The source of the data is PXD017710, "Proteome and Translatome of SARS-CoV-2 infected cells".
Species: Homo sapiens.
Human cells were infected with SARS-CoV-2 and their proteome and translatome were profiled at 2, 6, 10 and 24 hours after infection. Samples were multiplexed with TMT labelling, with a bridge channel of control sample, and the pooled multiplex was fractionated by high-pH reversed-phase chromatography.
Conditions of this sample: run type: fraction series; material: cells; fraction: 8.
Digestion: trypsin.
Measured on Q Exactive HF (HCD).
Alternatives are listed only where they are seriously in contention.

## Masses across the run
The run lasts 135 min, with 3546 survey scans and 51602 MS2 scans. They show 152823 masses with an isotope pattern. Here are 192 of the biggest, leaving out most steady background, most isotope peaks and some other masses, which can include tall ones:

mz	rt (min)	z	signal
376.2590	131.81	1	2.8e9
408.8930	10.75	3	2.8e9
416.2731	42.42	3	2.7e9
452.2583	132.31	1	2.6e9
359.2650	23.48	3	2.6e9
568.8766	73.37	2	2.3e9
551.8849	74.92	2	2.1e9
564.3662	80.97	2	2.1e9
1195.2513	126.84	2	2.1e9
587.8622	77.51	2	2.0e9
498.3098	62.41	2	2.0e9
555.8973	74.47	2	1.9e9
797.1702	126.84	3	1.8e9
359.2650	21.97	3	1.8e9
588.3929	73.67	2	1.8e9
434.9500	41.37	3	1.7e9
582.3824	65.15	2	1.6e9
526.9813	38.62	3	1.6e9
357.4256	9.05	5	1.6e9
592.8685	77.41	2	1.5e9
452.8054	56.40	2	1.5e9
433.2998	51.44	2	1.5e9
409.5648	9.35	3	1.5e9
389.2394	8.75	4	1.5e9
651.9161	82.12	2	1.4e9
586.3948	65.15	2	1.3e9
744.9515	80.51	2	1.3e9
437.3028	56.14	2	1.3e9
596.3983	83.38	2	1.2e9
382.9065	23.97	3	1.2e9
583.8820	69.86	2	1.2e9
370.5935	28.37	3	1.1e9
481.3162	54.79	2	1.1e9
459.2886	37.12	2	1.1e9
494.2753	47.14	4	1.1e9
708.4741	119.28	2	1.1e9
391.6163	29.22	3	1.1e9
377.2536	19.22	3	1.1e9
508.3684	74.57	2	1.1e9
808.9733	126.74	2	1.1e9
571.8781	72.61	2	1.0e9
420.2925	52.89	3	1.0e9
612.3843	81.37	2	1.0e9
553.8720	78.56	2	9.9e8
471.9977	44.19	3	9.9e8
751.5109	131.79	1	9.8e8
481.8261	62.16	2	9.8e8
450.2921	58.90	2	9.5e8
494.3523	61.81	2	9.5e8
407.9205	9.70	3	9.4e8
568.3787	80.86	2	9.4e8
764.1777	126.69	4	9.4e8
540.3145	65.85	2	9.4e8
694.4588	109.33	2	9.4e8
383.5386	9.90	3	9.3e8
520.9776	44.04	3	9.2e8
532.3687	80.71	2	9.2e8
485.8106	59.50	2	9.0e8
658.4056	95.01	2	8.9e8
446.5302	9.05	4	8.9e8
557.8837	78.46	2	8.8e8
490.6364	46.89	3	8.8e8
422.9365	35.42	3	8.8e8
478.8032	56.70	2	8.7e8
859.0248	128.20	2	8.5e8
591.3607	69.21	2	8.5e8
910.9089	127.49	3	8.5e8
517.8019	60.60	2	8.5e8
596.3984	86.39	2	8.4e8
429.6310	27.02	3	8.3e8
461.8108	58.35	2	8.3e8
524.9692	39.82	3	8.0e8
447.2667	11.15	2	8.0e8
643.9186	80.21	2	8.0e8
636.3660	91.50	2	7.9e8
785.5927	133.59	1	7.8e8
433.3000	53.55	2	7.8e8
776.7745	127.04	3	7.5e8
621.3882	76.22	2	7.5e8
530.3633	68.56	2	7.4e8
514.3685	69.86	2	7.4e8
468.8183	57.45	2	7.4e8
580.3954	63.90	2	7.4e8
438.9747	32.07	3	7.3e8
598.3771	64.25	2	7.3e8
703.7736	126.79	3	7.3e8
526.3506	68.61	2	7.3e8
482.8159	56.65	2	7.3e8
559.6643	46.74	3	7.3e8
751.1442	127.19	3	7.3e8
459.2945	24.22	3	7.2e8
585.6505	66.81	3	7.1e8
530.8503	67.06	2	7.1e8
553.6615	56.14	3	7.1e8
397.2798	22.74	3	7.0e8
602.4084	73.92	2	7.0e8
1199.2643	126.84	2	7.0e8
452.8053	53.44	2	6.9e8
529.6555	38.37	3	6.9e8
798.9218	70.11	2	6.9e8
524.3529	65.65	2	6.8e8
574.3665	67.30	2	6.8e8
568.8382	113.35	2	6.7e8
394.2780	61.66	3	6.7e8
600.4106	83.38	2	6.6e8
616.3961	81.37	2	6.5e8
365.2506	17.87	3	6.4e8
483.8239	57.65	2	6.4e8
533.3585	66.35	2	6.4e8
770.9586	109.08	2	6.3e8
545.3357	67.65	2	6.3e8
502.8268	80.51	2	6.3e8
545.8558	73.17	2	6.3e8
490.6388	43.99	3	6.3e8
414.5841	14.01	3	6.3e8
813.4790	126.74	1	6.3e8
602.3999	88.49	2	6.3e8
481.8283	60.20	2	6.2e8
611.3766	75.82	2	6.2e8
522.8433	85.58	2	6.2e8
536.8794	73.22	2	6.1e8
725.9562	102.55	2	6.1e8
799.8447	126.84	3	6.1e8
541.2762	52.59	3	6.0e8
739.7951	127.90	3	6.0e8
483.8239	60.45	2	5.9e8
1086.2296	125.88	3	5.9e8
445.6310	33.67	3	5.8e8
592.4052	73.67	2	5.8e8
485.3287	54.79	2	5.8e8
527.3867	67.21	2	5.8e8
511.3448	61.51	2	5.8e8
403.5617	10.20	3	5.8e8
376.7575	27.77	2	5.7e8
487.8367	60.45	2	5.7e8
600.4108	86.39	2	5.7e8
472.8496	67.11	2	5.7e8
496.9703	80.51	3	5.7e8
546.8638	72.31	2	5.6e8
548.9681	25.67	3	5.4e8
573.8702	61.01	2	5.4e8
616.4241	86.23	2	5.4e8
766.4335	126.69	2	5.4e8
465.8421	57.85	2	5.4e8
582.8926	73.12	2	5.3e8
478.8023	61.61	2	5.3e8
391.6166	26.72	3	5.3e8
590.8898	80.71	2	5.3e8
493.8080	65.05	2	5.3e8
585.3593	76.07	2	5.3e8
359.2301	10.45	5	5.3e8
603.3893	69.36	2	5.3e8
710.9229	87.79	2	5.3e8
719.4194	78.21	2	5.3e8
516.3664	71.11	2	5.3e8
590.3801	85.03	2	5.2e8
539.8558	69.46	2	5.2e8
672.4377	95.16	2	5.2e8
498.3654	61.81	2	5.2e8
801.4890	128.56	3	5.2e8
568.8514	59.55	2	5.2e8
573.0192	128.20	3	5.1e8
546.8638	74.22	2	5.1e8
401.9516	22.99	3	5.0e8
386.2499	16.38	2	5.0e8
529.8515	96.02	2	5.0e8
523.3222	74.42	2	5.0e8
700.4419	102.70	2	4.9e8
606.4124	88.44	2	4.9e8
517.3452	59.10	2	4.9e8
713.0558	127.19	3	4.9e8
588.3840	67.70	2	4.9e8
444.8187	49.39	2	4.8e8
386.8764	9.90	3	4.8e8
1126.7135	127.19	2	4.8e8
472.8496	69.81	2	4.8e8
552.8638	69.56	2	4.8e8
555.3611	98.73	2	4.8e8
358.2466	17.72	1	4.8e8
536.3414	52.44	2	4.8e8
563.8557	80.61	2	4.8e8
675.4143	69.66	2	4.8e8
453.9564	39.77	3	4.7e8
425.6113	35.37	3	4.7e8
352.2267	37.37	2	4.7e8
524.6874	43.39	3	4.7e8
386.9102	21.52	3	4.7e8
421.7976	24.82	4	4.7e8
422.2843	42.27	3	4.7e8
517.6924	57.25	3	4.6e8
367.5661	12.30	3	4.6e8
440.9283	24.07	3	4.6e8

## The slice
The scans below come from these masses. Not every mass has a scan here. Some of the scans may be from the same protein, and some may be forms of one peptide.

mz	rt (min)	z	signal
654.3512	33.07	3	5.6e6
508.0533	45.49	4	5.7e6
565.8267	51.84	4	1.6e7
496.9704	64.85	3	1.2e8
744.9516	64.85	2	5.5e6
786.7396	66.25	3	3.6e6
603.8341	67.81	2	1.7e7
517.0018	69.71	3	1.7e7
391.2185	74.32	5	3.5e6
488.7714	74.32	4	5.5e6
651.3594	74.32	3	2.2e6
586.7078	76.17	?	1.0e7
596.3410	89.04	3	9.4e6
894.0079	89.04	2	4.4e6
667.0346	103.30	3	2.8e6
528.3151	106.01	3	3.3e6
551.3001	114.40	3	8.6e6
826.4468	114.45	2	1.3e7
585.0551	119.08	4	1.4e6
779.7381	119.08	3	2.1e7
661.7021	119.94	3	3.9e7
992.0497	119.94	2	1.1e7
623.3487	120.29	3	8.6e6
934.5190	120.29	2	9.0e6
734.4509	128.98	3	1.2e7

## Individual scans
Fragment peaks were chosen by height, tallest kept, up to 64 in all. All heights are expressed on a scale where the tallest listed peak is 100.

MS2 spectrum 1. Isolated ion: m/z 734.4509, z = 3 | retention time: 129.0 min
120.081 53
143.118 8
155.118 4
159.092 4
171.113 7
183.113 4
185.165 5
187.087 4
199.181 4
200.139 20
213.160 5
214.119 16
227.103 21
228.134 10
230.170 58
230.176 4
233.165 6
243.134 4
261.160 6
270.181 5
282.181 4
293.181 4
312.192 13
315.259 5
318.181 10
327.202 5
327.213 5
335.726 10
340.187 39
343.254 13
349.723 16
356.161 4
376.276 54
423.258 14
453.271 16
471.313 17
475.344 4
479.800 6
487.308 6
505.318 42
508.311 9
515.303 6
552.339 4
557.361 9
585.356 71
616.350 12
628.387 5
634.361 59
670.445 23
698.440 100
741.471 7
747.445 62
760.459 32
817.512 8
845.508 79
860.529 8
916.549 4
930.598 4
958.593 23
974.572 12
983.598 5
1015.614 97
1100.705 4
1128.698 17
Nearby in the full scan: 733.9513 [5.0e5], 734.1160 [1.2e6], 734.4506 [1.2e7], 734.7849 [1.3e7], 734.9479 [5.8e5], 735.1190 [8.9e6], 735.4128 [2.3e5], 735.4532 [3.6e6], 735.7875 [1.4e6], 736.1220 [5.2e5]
First choice: [TMT6plex]-LQNIFLGLVNIIEEK[TMT6plex] 99%
Protein: U2 snRNP-associated SURP motif-containing protein (U2SURP, O15042)
Fragment matches: [(120.081, "immonium F"), (143.118, "int LG-CO"), (171.113, "int LG"), (185.165, "int LV-CO"), (200.139, "int NI-CO"), (213.160, "int LV"), (214.119, "int VN"), (228.134, "int NI"), (230.170, "intact tag"), (233.165, "int IF-CO"), (243.134, "int IE"), (261.160, "int IF"), (270.181, "int GLV"), (315.259, "a1"), (318.181, "int FLG"), (327.202, "int LVN"), (343.254, "b1"), (376.276, "y1"), (471.313, "b2"), (487.308, "y2-H2O"), (505.318, "y2"), (557.361, "a3"), (585.356, "b3"), (616.350, "y3-H2O"), (634.361, "y3"), (670.445, "a4"), (698.440, "b4"), (747.445, "y4"), (817.512, "a5"), (845.508, "b5"), (860.529, "y5"), (930.598, "a6"), (958.593, "b6"), (974.572, "y6"), (1015.614, "b7"), (1100.705, "a8"), (1128.698, "b8")]

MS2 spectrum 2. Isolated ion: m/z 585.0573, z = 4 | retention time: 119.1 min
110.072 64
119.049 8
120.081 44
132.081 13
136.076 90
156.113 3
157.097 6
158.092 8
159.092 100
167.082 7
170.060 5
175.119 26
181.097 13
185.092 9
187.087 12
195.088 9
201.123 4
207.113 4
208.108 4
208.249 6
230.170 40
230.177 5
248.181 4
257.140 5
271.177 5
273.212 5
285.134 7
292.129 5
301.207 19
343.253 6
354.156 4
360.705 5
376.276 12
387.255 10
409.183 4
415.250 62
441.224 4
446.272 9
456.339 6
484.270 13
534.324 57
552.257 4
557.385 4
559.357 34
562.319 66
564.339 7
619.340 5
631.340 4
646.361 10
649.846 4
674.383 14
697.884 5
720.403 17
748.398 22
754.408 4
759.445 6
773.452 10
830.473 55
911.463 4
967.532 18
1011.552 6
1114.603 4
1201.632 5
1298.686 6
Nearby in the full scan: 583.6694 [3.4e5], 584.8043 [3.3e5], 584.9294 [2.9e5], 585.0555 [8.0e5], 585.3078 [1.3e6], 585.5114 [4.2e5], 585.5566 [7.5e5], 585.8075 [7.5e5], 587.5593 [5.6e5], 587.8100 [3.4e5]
First choice: [TMT6plex]-ANFWYQPSFHGVDLSALR 99%
Protein: Histone-arginine methyltransferase CARM1 (CARM1, Q86X55)
Fragment matches: [(110.072, "immonium H"), (120.081, "immonium F"), (136.076, "immonium Y"), (157.097, "int GV"), (158.092, "y1-NH3"), (159.092, "immonium W"), (167.082, "int PS-H2O"), (175.119, "y1"), (185.092, "int PS"), (195.088, "int HG"), (201.123, "int LS"), (230.170, "intact tag"), (257.140, "int FH-CO"), (271.177, "y2-NH3"), (273.212, "a1"), (285.134, "int FH"), (292.129, "int YQ"), (301.207, "b1"), (387.255, "a2"), (409.183, "int HGVD"), (415.250, "b2"), (441.224, "int FHGV"), (446.272, "y4"), (484.270, "y9++"), (534.324, "a3"), (559.357, "y5"), (562.319, "b3"), (649.846, "y12++"), (674.383, "y6"), (720.403, "a4"), (748.398, "b4"), (773.452, "y7"), (830.473, "y8"), (911.463, "b5"), (967.532, "y9"), (1114.603, "y10"), (1201.632, "y11"), (1298.686, "y12")]

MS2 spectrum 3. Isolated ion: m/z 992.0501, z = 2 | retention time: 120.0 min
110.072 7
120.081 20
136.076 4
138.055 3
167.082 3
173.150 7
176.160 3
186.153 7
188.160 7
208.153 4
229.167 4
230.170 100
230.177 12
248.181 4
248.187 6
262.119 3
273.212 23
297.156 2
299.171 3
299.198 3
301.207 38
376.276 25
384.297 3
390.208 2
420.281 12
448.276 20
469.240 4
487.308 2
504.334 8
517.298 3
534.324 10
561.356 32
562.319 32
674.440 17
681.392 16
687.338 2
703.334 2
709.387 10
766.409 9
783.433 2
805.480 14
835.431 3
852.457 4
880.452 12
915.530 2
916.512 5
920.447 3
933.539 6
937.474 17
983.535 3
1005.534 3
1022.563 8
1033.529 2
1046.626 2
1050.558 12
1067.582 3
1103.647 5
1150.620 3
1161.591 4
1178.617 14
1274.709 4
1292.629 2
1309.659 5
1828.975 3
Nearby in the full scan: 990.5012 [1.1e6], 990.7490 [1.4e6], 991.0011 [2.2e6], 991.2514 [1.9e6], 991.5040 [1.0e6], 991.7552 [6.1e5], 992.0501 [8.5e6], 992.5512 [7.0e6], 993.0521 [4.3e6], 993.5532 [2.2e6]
First choice: [TMT6plex]-AFNFGNGLQMLGQK[TMT6plex] 99%
Protein: Fatty acid CoA ligase Acsl3 (ACSL3, O95573)
Fragment matches: [(120.081, "immonium F"), (230.170, "intact tag"), (262.119, "int FN"), (273.212, "a1"), (299.171, "int GLQ"), (301.207, "b1"), (376.276, "y1"), (420.281, "a2"), (448.276, "b2"), (487.308, "y2-NH3"), (504.334, "y2"), (534.324, "a3"), (561.356, "y3"), (562.319, "b3"), (674.440, "y4"), (681.392, "a4"), (709.387, "b4"), (766.409, "b5"), (805.480, "y5"), (852.457, "a6"), (880.452, "b6"), (916.512, "y6-NH3"), (920.447, "b7-NH3"), (933.539, "y6"), (937.474, "b7"), (983.535, "precursor-NH3++"), (1022.563, "a8"), (1033.529, "b8-NH3"), (1046.626, "y7"), (1050.558, "b8"), (1103.647, "y8"), (1150.620, "a9"), (1161.591, "b9-NH3"), (1178.617, "b9"), (1274.709, "y10"), (1292.629, "b10-NH3"), (1309.659, "b10")]

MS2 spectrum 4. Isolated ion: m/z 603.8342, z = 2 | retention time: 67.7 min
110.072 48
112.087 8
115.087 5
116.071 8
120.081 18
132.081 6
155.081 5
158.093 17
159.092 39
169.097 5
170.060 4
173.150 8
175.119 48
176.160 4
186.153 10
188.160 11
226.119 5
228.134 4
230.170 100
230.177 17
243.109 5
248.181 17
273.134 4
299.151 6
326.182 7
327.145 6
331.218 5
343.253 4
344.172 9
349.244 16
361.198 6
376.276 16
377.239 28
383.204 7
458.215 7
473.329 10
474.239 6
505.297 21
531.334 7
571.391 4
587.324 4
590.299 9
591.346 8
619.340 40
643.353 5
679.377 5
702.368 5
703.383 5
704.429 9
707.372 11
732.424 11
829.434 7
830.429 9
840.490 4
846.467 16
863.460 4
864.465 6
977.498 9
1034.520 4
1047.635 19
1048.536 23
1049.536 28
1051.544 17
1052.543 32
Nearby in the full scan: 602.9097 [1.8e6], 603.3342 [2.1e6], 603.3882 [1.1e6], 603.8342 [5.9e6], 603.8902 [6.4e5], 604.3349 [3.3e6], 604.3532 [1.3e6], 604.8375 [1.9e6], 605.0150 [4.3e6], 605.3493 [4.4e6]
First choice: [TMT6plex]-FQNLNWR 99%
Protein: Opioid growth factor receptor (OGFR, Q9NZT2)
Fragment matches: [(112.087, "immonium R-NH3"), (120.081, "immonium F"), (158.093, "y1-NH3"), (159.092, "immonium W"), (175.119, "y1"), (230.170, "intact tag"), (344.172, "y2-NH3"), (349.244, "a1"), (361.198, "y2"), (377.239, "b1"), (458.215, "y3-NH3"), (505.297, "b2"), (591.346, "a3"), (619.340, "b3"), (702.368, "y5"), (704.429, "a4"), (732.424, "b4"), (829.434, "b5-NH3"), (830.429, "y6"), (846.467, "b5")]

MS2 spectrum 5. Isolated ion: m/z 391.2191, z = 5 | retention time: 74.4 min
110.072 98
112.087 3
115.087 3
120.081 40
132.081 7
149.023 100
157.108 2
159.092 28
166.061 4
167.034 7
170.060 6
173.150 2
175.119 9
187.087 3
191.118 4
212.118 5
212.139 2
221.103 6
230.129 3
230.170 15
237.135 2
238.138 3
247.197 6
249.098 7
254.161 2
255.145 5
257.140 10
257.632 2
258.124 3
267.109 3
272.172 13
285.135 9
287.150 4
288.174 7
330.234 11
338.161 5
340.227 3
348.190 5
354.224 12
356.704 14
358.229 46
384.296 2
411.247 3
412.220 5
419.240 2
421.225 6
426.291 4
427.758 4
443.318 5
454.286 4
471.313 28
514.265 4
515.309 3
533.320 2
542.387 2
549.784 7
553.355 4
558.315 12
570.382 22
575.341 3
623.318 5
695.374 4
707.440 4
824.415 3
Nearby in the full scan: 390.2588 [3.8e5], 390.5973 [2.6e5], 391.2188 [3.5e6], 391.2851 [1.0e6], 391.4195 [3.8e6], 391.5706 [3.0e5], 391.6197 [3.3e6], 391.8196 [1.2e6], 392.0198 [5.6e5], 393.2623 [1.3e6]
First choice: [TMT6plex]-QLVHFAWEHFRPR 99%
Protein: Opioid growth factor receptor (OGFR, Q9NZT2)
Fragment matches: [(110.072, "immonium H"), (112.087, "immonium R-NH3"), (120.081, "immonium F"), (157.108, "y1-H2O"), (159.092, "immonium W"), (175.119, "y1"), (230.129, "int AW-CO"), (230.170, "intact tag"), (237.135, "int VH"), (238.138, "y5+++"), (249.098, "int EH-H2O"), (254.161, "y2-H2O"), (255.145, "y2-NH3"), (257.140, "int HF-CO"), (258.124, "int AW"), (267.109, "int EH"), (272.172, "y2"), (285.135, "int HF"), (288.174, "y4++"), (330.234, "a1"), (348.190, "y5-NH3++"), (354.224, "b4++"), (356.704, "y5++"), (358.229, "b1"), (411.247, "y3-NH3"), (412.220, "y6-H2O++"), (419.240, "b5-NH3++"), (421.225, "y6++"), (427.758, "b5++"), (443.318, "a2"), (454.286, "b2-NH3"), (471.313, "b2"), (514.265, "y7++"), (542.387, "a3"), (549.784, "y8++"), (553.355, "b3-NH3"), (558.315, "y4-NH3"), (570.382, "b3"), (575.341, "y4"), (623.318, "y9++"), (695.374, "y5-NH3"), (707.440, "b4"), (824.415, "y6-NH3")]

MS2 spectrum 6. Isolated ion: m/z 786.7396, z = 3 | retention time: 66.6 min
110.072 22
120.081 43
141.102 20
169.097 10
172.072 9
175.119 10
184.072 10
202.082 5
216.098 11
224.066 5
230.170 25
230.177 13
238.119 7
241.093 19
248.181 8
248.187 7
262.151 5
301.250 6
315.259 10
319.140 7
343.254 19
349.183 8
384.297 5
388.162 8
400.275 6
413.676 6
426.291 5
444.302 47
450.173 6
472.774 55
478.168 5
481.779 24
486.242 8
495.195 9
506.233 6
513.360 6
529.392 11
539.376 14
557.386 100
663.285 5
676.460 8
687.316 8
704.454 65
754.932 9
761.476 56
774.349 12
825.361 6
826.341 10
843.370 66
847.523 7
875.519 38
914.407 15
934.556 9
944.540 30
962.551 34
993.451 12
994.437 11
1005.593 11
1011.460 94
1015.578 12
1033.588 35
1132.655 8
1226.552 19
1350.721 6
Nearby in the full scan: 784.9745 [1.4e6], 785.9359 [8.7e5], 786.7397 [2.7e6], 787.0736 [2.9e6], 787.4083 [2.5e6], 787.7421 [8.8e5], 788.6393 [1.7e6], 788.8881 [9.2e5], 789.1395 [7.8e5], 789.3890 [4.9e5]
First choice: [TMT6plex]-LTIFGNSAVSQPAS[Dehydrated]SSNHSSR 85% / another sequence or form 15%
Protein: E3 ubiquitin-protein ligase NEDD4 (NEDD4, P46934)
Fragment matches: [(110.072, "immonium H"), (120.081, "immonium F"), (141.102, "int PA-CO"), (169.097, "int PA"), (172.072, "int GN"), (175.119, "y1"), (184.072, "int NS-H2O"), (202.082, "int NS"), (216.098, "int SQ"), (230.170, "intact tag"), (238.119, "int PAS[Dehydrated]"), (262.151, "y2"), (315.259, "a1"), (319.140, "int FGN"), (343.254, "b1"), (349.183, "y3"), (413.676, "y8-NH3++"), (426.291, "b2-H2O"), (444.302, "b2"), (486.242, "y4"), (506.233, "y10++"), (529.392, "a3"), (539.376, "b3-H2O"), (557.386, "b3"), (676.460, "a4"), (687.316, "y6"), (704.454, "b4"), (761.476, "b5"), (774.349, "y7"), (825.361, "y8-H2O"), (826.341, "y8-NH3"), (843.370, "y8"), (847.523, "a6"), (875.519, "b6"), (914.407, "y9"), (934.556, "a7"), (944.540, "b7-H2O"), (962.551, "b7"), (993.451, "y10-H2O"), (994.437, "y10-NH3"), (1005.593, "a8"), (1011.460, "y10"), (1015.578, "b8-H2O"), (1033.588, "b8"), (1132.655, "b9"), (1226.552, "y12")]

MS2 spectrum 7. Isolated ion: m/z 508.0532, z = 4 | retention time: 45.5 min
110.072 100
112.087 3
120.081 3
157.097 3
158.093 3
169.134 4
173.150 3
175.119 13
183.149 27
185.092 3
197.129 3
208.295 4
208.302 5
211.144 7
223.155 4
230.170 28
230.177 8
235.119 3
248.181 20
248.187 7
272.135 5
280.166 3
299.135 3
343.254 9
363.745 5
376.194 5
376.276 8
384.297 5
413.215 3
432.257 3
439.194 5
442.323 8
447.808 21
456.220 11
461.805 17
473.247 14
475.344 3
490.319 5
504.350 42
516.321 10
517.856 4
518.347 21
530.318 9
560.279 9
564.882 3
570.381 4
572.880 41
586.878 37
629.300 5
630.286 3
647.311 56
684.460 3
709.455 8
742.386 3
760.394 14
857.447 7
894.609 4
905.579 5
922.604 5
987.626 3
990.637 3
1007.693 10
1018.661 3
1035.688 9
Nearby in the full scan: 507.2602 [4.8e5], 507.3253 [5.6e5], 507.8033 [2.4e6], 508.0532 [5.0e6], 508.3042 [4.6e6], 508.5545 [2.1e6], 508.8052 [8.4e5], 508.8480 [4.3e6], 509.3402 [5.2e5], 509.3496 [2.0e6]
First choice: [TMT6plex]-LVQRPVIHPLSSPSNR 99%
Protein: Cytosolic arginine sensor for mTORC1 subunit 2 (CASTOR2, A6NHX0)
Fragment matches: [(110.072, "immonium H"), (112.087, "immonium R-NH3"), (157.097, "int SP-CO"), (158.093, "y1-NH3"), (169.134, "int PV-CO"), (175.119, "y1"), (183.149, "int PL-CO"), (185.092, "int SP"), (197.129, "int PV"), (211.144, "int PL"), (230.170, "intact tag"), (235.119, "int HP"), (272.135, "y2-NH3"), (299.135, "int PSN"), (343.254, "b1"), (363.745, "b4++"), (376.194, "y3"), (442.323, "b2"), (456.220, "y4-NH3"), (461.805, "b6++"), (473.247, "y4"), (518.347, "b7++"), (560.279, "y5"), (570.381, "b3"), (586.878, "b8++"), (629.300, "y6-H2O"), (630.286, "y6-NH3"), (647.311, "y6"), (709.455, "b4-NH3"), (742.386, "y7-H2O"), (760.394, "y7"), (857.447, "y8"), (894.609, "a6"), (905.579, "b6-NH3"), (922.604, "b6"), (1007.693, "a7"), (1018.661, "b7-NH3"), (1035.688, "b7")]

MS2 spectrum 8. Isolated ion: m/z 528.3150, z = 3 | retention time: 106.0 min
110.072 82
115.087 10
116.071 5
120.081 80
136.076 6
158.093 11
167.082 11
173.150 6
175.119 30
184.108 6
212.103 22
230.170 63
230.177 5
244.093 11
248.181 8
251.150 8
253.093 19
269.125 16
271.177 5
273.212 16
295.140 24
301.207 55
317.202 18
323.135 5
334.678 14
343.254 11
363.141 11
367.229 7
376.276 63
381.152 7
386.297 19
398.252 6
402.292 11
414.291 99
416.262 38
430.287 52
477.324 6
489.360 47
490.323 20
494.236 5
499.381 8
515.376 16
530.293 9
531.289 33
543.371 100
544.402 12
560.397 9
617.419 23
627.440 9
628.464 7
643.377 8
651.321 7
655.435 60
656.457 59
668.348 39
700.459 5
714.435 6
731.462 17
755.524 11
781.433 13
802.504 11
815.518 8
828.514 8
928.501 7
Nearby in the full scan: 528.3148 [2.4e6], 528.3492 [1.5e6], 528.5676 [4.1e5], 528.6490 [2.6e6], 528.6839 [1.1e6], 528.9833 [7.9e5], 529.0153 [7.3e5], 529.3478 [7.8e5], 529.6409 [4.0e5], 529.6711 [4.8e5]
First choice: [TMT6plex]-AIIQFLHDQLR 99%
Protein: Small glutamine-rich tetratricopeptide repeat-containing protein alpha (SGTA, O43765)
Fragment matches: [(110.072, "immonium H"), (120.081, "immonium F"), (158.093, "y1-NH3"), (175.119, "y1"), (230.170, "intact tag"), (244.093, "int DQ"), (251.150, "int LH"), (253.093, "int HD"), (271.177, "y2-NH3"), (273.212, "a1"), (301.207, "b1"), (334.678, "y5++"), (381.152, "int HDQ"), (386.297, "a2"), (398.252, "y3-H2O"), (414.291, "b2"), (416.262, "y3"), (494.236, "int LHDQ"), (499.381, "a3"), (531.289, "y4"), (627.440, "a4"), (651.321, "y5-NH3"), (655.435, "b4"), (668.348, "y5"), (781.433, "y6"), (802.504, "b5"), (928.501, "y7")]

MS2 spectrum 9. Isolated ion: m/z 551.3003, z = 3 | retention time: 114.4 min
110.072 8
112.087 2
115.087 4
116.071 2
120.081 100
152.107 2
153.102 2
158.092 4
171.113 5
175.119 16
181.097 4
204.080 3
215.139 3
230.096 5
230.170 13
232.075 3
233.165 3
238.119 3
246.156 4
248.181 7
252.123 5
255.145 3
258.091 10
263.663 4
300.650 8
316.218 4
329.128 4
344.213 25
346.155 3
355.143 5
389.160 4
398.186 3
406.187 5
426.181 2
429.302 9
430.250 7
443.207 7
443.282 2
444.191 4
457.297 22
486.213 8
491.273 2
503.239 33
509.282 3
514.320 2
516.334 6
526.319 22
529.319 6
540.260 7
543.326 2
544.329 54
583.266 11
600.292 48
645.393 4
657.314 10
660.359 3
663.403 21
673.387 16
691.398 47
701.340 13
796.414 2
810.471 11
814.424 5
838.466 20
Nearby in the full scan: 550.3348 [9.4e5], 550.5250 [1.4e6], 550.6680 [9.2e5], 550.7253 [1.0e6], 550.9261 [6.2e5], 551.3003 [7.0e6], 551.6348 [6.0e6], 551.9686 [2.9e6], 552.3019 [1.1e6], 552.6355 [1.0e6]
First choice: [TMT6plex]-NLSFFLTPPC[Carbamidomethyl]AR 99%
Protein: Signal transducer and activator of transcription 1-alpha/beta (STAT1, P42224)
Fragment matches: [(112.087, "immonium R-NH3"), (120.081, "immonium F"), (158.092, "y1-NH3"), (175.119, "y1"), (204.080, "int C[Carbamidomethyl]A-CO"), (215.139, "int LT"), (230.096, "int PC[Carbamidomethyl]-CO"), (230.170, "intact tag"), (232.075, "int C[Carbamidomethyl]A"), (246.156, "y2"), (252.123, "y4++"), (258.091, "int PC[Carbamidomethyl]"), (300.650, "y5++"), (316.218, "a1"), (329.128, "int PC[Carbamidomethyl]A"), (344.213, "b1"), (355.143, "int PPC[Carbamidomethyl]"), (389.160, "y3-NH3"), (406.187, "y3"), (426.181, "int PPC[Carbamidomethyl]A"), (429.302, "a2"), (457.297, "b2"), (486.213, "y4-NH3"), (503.239, "y4"), (516.334, "a3"), (526.319, "b3-H2O"), (544.329, "b3"), (583.266, "y5-NH3"), (600.292, "y5"), (663.403, "a4"), (673.387, "b4-H2O"), (691.398, "b4"), (701.340, "y6"), (796.414, "y7-H2O"), (810.471, "a5"), (814.424, "y7"), (838.466, "b5")]

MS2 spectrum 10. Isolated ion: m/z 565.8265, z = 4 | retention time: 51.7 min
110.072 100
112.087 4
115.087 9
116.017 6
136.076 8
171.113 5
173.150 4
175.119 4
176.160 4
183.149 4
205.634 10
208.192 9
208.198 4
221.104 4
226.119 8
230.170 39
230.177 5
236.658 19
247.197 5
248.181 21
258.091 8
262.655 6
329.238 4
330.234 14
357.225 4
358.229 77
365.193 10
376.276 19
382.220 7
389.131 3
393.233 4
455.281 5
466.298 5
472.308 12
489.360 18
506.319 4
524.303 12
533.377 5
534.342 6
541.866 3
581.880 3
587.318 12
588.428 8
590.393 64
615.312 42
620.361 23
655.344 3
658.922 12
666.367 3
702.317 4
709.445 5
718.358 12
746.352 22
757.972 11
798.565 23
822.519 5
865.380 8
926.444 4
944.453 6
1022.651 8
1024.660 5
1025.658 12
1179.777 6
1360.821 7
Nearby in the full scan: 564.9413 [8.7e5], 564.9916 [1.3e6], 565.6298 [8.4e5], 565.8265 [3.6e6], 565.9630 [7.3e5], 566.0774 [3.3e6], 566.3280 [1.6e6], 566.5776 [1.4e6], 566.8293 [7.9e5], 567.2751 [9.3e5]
First choice: [TMT6plex]-QPC[Carbamidomethyl]MPTHPQRPLVLK[TMT6plex] 99%
Protein: Signal transducer and activator of transcription 1-alpha/beta (STAT1, P42224) (or a close relative)
Fragment matches: [(110.072, "immonium H"), (112.087, "immonium R-NH3"), (226.119, "int PQ"), (230.170, "intact tag"), (258.091, "int PC[Carbamidomethyl]"), (330.234, "a1"), (358.229, "b1"), (376.276, "y1"), (382.220, "int PQR"), (389.131, "int PC[Carbamidomethyl]M"), (455.281, "b2"), (489.360, "y2"), (541.866, "y7++"), (581.880, "y8-NH3++"), (587.318, "a3"), (588.428, "y3"), (590.393, "y8++"), (615.312, "b3"), (658.922, "y9++"), (709.445, "y10++"), (718.358, "a4"), (746.352, "b4"), (757.972, "y11++"), (798.565, "y5"), (926.444, "b6-H2O"), (944.453, "b6"), (1179.777, "y8")]

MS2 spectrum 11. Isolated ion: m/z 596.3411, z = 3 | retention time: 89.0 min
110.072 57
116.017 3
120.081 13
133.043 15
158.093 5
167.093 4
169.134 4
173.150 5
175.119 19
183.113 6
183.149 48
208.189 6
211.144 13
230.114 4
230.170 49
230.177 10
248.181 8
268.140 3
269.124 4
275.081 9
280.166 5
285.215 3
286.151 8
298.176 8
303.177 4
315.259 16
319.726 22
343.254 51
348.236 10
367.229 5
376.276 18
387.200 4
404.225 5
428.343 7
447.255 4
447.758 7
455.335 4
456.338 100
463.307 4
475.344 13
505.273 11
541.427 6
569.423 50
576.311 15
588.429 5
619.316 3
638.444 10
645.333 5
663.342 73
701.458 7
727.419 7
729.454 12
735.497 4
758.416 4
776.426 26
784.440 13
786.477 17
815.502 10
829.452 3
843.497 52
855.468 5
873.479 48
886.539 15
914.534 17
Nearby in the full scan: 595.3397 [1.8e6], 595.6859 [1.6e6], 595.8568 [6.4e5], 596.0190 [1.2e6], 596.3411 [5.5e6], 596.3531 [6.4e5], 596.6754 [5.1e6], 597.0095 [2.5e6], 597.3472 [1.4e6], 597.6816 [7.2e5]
First choice: [TMT6plex]-LLLC[Carbamidomethyl]GGAPLSATTQR 99%
Protein: Fatty acid CoA ligase Acsl3 (ACSL3, O95573)
Fragment matches: [(133.043, "immonium C(cam)"), (158.093, "y1-NH3"), (175.119, "y1"), (183.149, "int PL-CO"), (211.144, "int PL"), (230.114, "int TQ"), (230.170, "intact tag"), (275.081, "int C[Carbamidomethyl]GG"), (280.166, "int PLS-H2O"), (286.151, "y2-NH3"), (298.176, "int PLS"), (303.177, "y2"), (315.259, "a1"), (343.254, "b1"), (387.200, "y3-NH3"), (404.225, "y3"), (428.343, "a2"), (456.338, "b2"), (505.273, "y4"), (541.427, "a3"), (569.423, "b3"), (576.311, "y5"), (645.333, "y6-H2O"), (663.342, "y6"), (701.458, "a4"), (729.454, "b4"), (758.416, "y7-H2O"), (776.426, "y7"), (786.477, "b5"), (815.502, "a6"), (843.497, "b6"), (855.468, "y8-H2O"), (873.479, "y8"), (886.539, "a7"), (914.534, "b7")]

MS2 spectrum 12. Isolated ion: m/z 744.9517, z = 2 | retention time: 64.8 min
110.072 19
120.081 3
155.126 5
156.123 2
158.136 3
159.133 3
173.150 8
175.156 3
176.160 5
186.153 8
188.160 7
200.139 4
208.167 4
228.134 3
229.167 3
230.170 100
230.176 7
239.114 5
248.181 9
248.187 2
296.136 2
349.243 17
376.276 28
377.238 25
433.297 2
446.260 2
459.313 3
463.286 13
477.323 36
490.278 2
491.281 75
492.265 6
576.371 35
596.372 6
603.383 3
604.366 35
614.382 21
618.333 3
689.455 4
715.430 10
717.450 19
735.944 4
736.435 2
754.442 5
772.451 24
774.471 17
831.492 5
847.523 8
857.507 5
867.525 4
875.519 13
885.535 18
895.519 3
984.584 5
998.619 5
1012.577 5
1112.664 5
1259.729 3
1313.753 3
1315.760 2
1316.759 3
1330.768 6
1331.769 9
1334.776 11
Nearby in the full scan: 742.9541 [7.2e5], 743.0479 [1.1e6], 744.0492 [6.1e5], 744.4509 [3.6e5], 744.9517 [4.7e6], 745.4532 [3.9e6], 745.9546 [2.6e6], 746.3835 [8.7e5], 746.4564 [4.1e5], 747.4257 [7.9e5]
First choice: [TMT6plex]-FNILGTHTK[TMT6plex] 99%
Protein: Signal transducer and activator of transcription 1-alpha/beta (STAT1, P42224)
Fragment matches: [(110.072, "immonium H"), (120.081, "immonium F"), (200.139, "int NI-CO"), (228.134, "int NI"), (230.170, "intact tag"), (239.114, "int TH"), (296.136, "int GTH"), (349.243, "a1"), (376.276, "y1"), (377.238, "b1"), (459.313, "y2-H2O"), (463.286, "a2"), (477.323, "y2"), (491.281, "b2"), (576.371, "a3"), (596.372, "y3-H2O"), (604.366, "b3"), (614.382, "y3"), (689.455, "a4"), (715.430, "y4"), (717.450, "b4"), (735.944, "precursor-H2O++"), (736.435, "precursor-NH3++"), (754.442, "y5-H2O"), (772.451, "y5"), (774.471, "b5"), (847.523, "a6"), (857.507, "b6-H2O"), (867.525, "y6-H2O"), (875.519, "b6"), (885.535, "y6"), (984.584, "a7"), (998.619, "y7"), (1012.577, "b7"), (1112.664, "y8")]

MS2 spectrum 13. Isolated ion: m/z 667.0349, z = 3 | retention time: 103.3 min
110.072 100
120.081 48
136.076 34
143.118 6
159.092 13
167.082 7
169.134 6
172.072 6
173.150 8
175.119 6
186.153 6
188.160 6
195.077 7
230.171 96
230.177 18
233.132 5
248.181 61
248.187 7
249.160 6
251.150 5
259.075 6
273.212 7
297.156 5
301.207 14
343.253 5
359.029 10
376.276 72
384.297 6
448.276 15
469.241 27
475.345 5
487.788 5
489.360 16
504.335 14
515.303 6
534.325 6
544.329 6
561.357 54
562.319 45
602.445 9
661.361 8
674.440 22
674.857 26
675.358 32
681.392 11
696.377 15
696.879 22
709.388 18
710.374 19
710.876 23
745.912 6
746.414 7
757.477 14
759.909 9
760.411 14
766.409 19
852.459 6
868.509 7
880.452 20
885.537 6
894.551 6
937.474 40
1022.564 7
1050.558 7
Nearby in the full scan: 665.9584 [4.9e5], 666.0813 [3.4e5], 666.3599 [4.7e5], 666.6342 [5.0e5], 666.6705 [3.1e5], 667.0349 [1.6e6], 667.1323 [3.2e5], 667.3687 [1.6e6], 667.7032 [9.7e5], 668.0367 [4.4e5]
Compared with scan 3, the neutral mass is about 16.00 Da heavier. Shared peaks include scan 3's b5, b6, b7, b8, y1, y2, y3 and y4.
First choice: [TMT6plex]-AFNFGNGLQM[Oxidation]LGQK[TMT6plex] 99%
Protein: Fatty acid CoA ligase Acsl3 (ACSL3, O95573)
Fragment matches: [(120.081, "immonium F"), (230.171, "intact tag"), (273.212, "a1"), (301.207, "b1"), (376.276, "y1"), (448.276, "b2"), (504.335, "y2"), (534.325, "a3"), (544.329, "y3-NH3"), (561.357, "y3"), (562.319, "b3"), (661.361, "precursor-NH3+++"), (674.440, "y4"), (681.392, "a4"), (709.388, "b4"), (710.876, "y11-NH3++"), (757.477, "y5-CH4SO"), (766.409, "b5"), (852.459, "a6"), (880.452, "b6"), (885.537, "y6-CH4SO"), (937.474, "b7"), (1022.564, "a8"), (1050.558, "b8")]

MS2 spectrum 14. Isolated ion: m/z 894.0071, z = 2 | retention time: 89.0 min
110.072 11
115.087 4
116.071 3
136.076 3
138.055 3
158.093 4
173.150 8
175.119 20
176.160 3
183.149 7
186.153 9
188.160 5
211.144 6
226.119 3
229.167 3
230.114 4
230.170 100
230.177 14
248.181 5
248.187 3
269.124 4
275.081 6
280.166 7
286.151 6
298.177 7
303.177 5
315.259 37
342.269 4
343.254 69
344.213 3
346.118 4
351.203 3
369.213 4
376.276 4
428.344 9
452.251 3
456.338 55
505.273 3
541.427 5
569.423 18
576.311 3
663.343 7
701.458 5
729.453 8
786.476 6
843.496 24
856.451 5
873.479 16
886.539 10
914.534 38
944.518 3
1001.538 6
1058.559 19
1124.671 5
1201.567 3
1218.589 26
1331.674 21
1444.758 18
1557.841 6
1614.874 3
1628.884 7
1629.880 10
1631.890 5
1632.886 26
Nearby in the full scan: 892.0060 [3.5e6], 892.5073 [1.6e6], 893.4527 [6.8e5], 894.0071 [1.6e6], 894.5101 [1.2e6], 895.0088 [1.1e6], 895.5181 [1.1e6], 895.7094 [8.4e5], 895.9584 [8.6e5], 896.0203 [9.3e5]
The same neutral mass as scan 11, at another charge and at about the same time. Recurring here: that scan's b6, b7, y1, y2, y4, y5, y6 and y8.
First choice: [TMT6plex]-LLLC[Carbamidomethyl]GGAPLSATTQR 99%
Protein: Fatty acid CoA ligase Acsl3 (ACSL3, O95573)
Fragment matches: [(158.093, "y1-NH3"), (175.119, "y1"), (183.149, "int PL-CO"), (211.144, "int PL"), (226.119, "int GAP"), (230.114, "int TQ"), (230.170, "intact tag"), (275.081, "int C[Carbamidomethyl]GG"), (280.166, "int PLS-H2O"), (286.151, "y2-NH3"), (298.177, "int PLS"), (303.177, "y2"), (315.259, "a1"), (343.254, "b1"), (346.118, "int C[Carbamidomethyl]GGA"), (369.213, "int APLS"), (428.344, "a2"), (456.338, "b2"), (505.273, "y4"), (541.427, "a3"), (569.423, "b3"), (576.311, "y5"), (663.343, "y6"), (701.458, "a4"), (729.453, "b4"), (786.476, "b5"), (843.496, "b6"), (856.451, "y8-NH3"), (873.479, "y8"), (886.539, "a7"), (914.534, "b7"), (944.518, "y9"), (1001.538, "y10"), (1058.559, "y11"), (1124.671, "b9"), (1201.567, "y12-NH3"), (1218.589, "y12"), (1331.674, "y13"), (1444.758, "y14")]

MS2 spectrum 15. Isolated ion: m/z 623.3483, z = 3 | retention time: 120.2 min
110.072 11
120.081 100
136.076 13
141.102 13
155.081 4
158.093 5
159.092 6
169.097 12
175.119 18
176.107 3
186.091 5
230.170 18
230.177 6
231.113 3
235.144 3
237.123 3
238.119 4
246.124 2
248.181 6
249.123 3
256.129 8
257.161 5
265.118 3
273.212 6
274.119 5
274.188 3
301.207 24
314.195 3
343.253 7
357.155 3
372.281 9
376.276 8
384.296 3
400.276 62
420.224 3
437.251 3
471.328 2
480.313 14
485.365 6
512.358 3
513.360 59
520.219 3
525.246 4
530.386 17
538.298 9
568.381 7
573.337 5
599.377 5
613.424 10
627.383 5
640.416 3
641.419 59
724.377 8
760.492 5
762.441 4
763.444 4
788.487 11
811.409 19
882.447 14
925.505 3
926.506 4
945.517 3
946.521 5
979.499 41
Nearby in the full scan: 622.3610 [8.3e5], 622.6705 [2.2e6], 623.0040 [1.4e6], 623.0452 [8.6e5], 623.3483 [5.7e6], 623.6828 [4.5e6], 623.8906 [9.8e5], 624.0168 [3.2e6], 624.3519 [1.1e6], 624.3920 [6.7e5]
First choice: [TMT6plex]-AVLQFTPASWTYVR 99%
Protein: Phosphatidylserine synthase 1 (PTDSS1, P48651)
Fragment matches: [(120.081, "immonium F"), (136.076, "immonium Y"), (141.102, "int PA-CO"), (158.093, "y1-NH3"), (159.092, "immonium W"), (169.097, "int PA"), (175.119, "y1"), (230.170, "intact tag"), (231.113, "int FT-H2O"), (237.123, "int TY-CO"), (238.119, "int PAS-H2O"), (246.124, "int SW-CO"), (249.123, "int FT"), (256.129, "int PAS"), (257.161, "y2-NH3"), (265.118, "int TY"), (273.212, "a1"), (274.119, "int SW"), (274.188, "y2"), (301.207, "b1"), (372.281, "a2"), (400.276, "b2"), (420.224, "y3-NH3"), (437.251, "y3"), (485.365, "a3"), (513.360, "b3"), (538.298, "y4"), (613.424, "a4"), (641.419, "b4"), (724.377, "y5"), (760.492, "a5"), (788.487, "b5"), (811.409, "y6"), (882.447, "y7"), (979.499, "y8")]

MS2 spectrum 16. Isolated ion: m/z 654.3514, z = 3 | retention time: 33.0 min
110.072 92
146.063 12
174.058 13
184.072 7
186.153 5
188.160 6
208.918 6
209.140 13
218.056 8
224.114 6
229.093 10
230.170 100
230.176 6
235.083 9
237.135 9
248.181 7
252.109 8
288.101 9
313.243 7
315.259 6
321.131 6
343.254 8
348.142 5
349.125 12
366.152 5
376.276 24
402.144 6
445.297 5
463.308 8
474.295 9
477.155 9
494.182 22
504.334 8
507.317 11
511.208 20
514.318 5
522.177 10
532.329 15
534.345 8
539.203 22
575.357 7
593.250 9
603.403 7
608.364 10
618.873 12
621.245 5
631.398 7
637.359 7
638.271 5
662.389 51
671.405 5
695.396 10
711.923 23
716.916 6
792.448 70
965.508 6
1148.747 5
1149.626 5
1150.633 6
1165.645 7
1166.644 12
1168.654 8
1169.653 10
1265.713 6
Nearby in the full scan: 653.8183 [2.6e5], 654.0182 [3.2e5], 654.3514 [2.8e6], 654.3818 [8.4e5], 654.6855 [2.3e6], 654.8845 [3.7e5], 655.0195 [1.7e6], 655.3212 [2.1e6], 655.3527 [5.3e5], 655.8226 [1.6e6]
First choice: [Acetyl]-MNNHVSSK[TMT6plex]PSTMK[TMT6plex] 99%
Protein: Fatty acid CoA ligase Acsl3 (ACSL3, O95573)
Fragment matches: [(110.072, "immonium H"), (146.063, "a1"), (174.058, "b1"), (209.140, "int HV-CO"), (224.114, "int NH-CO"), (229.093, "int NN"), (230.170, "intact tag"), (237.135, "int HV"), (252.109, "int NH"), (288.101, "b2"), (366.152, "int NNH"), (376.276, "y1"), (402.144, "b3"), (445.297, "int SK[TMT6plex]"), (507.317, "y2"), (511.208, "a4"), (514.318, "int SSK[TMT6plex]-H2O"), (522.177, "b4-NH3"), (532.329, "int SSK[TMT6plex]"), (539.203, "b4"), (575.357, "y6++"), (608.364, "y3"), (618.873, "y7++"), (621.245, "b5-NH3"), (631.398, "int VSSK[TMT6plex]"), (638.271, "b5"), (662.389, "y8++"), (695.396, "y4"), (711.923, "y9++"), (792.448, "y5")]

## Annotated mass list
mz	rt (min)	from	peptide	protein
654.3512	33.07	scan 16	[Acetyl]-MNNHVSSK[TMT6plex]PSTMK[TMT6plex]	ACSL3
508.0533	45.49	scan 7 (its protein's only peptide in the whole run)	[TMT6plex]-LVQRPVIHPLSSPSNR	CASTOR2 (rests on one peptide)
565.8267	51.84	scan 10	[TMT6plex]-QPC[Carbamidomethyl]MPTHPQRPLVLK[TMT6plex]	STAT1 (or a close relative)
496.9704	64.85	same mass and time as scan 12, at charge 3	[TMT6plex]-FNILGTHTK[TMT6plex]	STAT1
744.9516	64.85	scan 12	[TMT6plex]-FNILGTHTK[TMT6plex]	STAT1
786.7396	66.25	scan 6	[TMT6plex]-LTIFGNSAVSQPAS[Dehydrated]SSNHSSR	NEDD4
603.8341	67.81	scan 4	[TMT6plex]-FQNLNWR	OGFR
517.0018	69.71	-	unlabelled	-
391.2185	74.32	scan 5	[TMT6plex]-QLVHFAWEHFRPR	OGFR
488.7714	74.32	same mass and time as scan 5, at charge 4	[TMT6plex]-QLVHFAWEHFRPR	OGFR
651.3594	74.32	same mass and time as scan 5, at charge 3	[TMT6plex]-QLVHFAWEHFRPR	OGFR
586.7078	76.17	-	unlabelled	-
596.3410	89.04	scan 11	[TMT6plex]-LLLC[Carbamidomethyl]GGAPLSATTQR	ACSL3
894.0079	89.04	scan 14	[TMT6plex]-LLLC[Carbamidomethyl]GGAPLSATTQR	ACSL3
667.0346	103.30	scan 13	[TMT6plex]-AFNFGNGLQM[Oxidation]LGQK[TMT6plex]	ACSL3
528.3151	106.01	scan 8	[TMT6plex]-AIIQFLHDQLR	SGTA
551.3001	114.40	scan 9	[TMT6plex]-NLSFFLTPPC[Carbamidomethyl]AR	STAT1
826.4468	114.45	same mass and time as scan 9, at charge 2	[TMT6plex]-NLSFFLTPPC[Carbamidomethyl]AR	STAT1
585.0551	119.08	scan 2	[TMT6plex]-ANFWYQPSFHGVDLSALR	CARM1
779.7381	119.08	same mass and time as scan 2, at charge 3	[TMT6plex]-ANFWYQPSFHGVDLSALR	CARM1
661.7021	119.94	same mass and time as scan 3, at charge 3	[TMT6plex]-AFNFGNGLQMLGQK[TMT6plex]	ACSL3
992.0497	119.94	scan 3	[TMT6plex]-AFNFGNGLQMLGQK[TMT6plex]	ACSL3
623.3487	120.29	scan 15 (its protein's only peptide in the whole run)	[TMT6plex]-AVLQFTPASWTYVR	PTDSS1 (rests on one peptide)
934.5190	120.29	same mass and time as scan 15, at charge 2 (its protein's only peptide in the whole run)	[TMT6plex]-AVLQFTPASWTYVR	PTDSS1 (rests on one peptide)
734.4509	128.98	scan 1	[TMT6plex]-LQNIFLGLVNIIEEK[TMT6plex]	U2SURP

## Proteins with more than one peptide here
- Scans 3, 11, 13, 14 and 16: 3 peptides of Fatty acid CoA ligase Acsl3 (ACSL3, O95573). These scans cover residues 1-13, 144-157 and 447-461 of its 720 residues.
- Scans 4 and 5: 2 peptides of Opioid growth factor receptor (OGFR, Q9NZT2). These scans cover residues 200-206 and 269-281 of its 677 residues.
- Scans 9, 10 and 12: 3 peptides of Signal transducer and activator of transcription 1-alpha/beta (STAT1, P42224). These scans cover residues 322-336, 380-388 and 483-494 of its 750 residues. 1 of the peptides could also come from a close relative.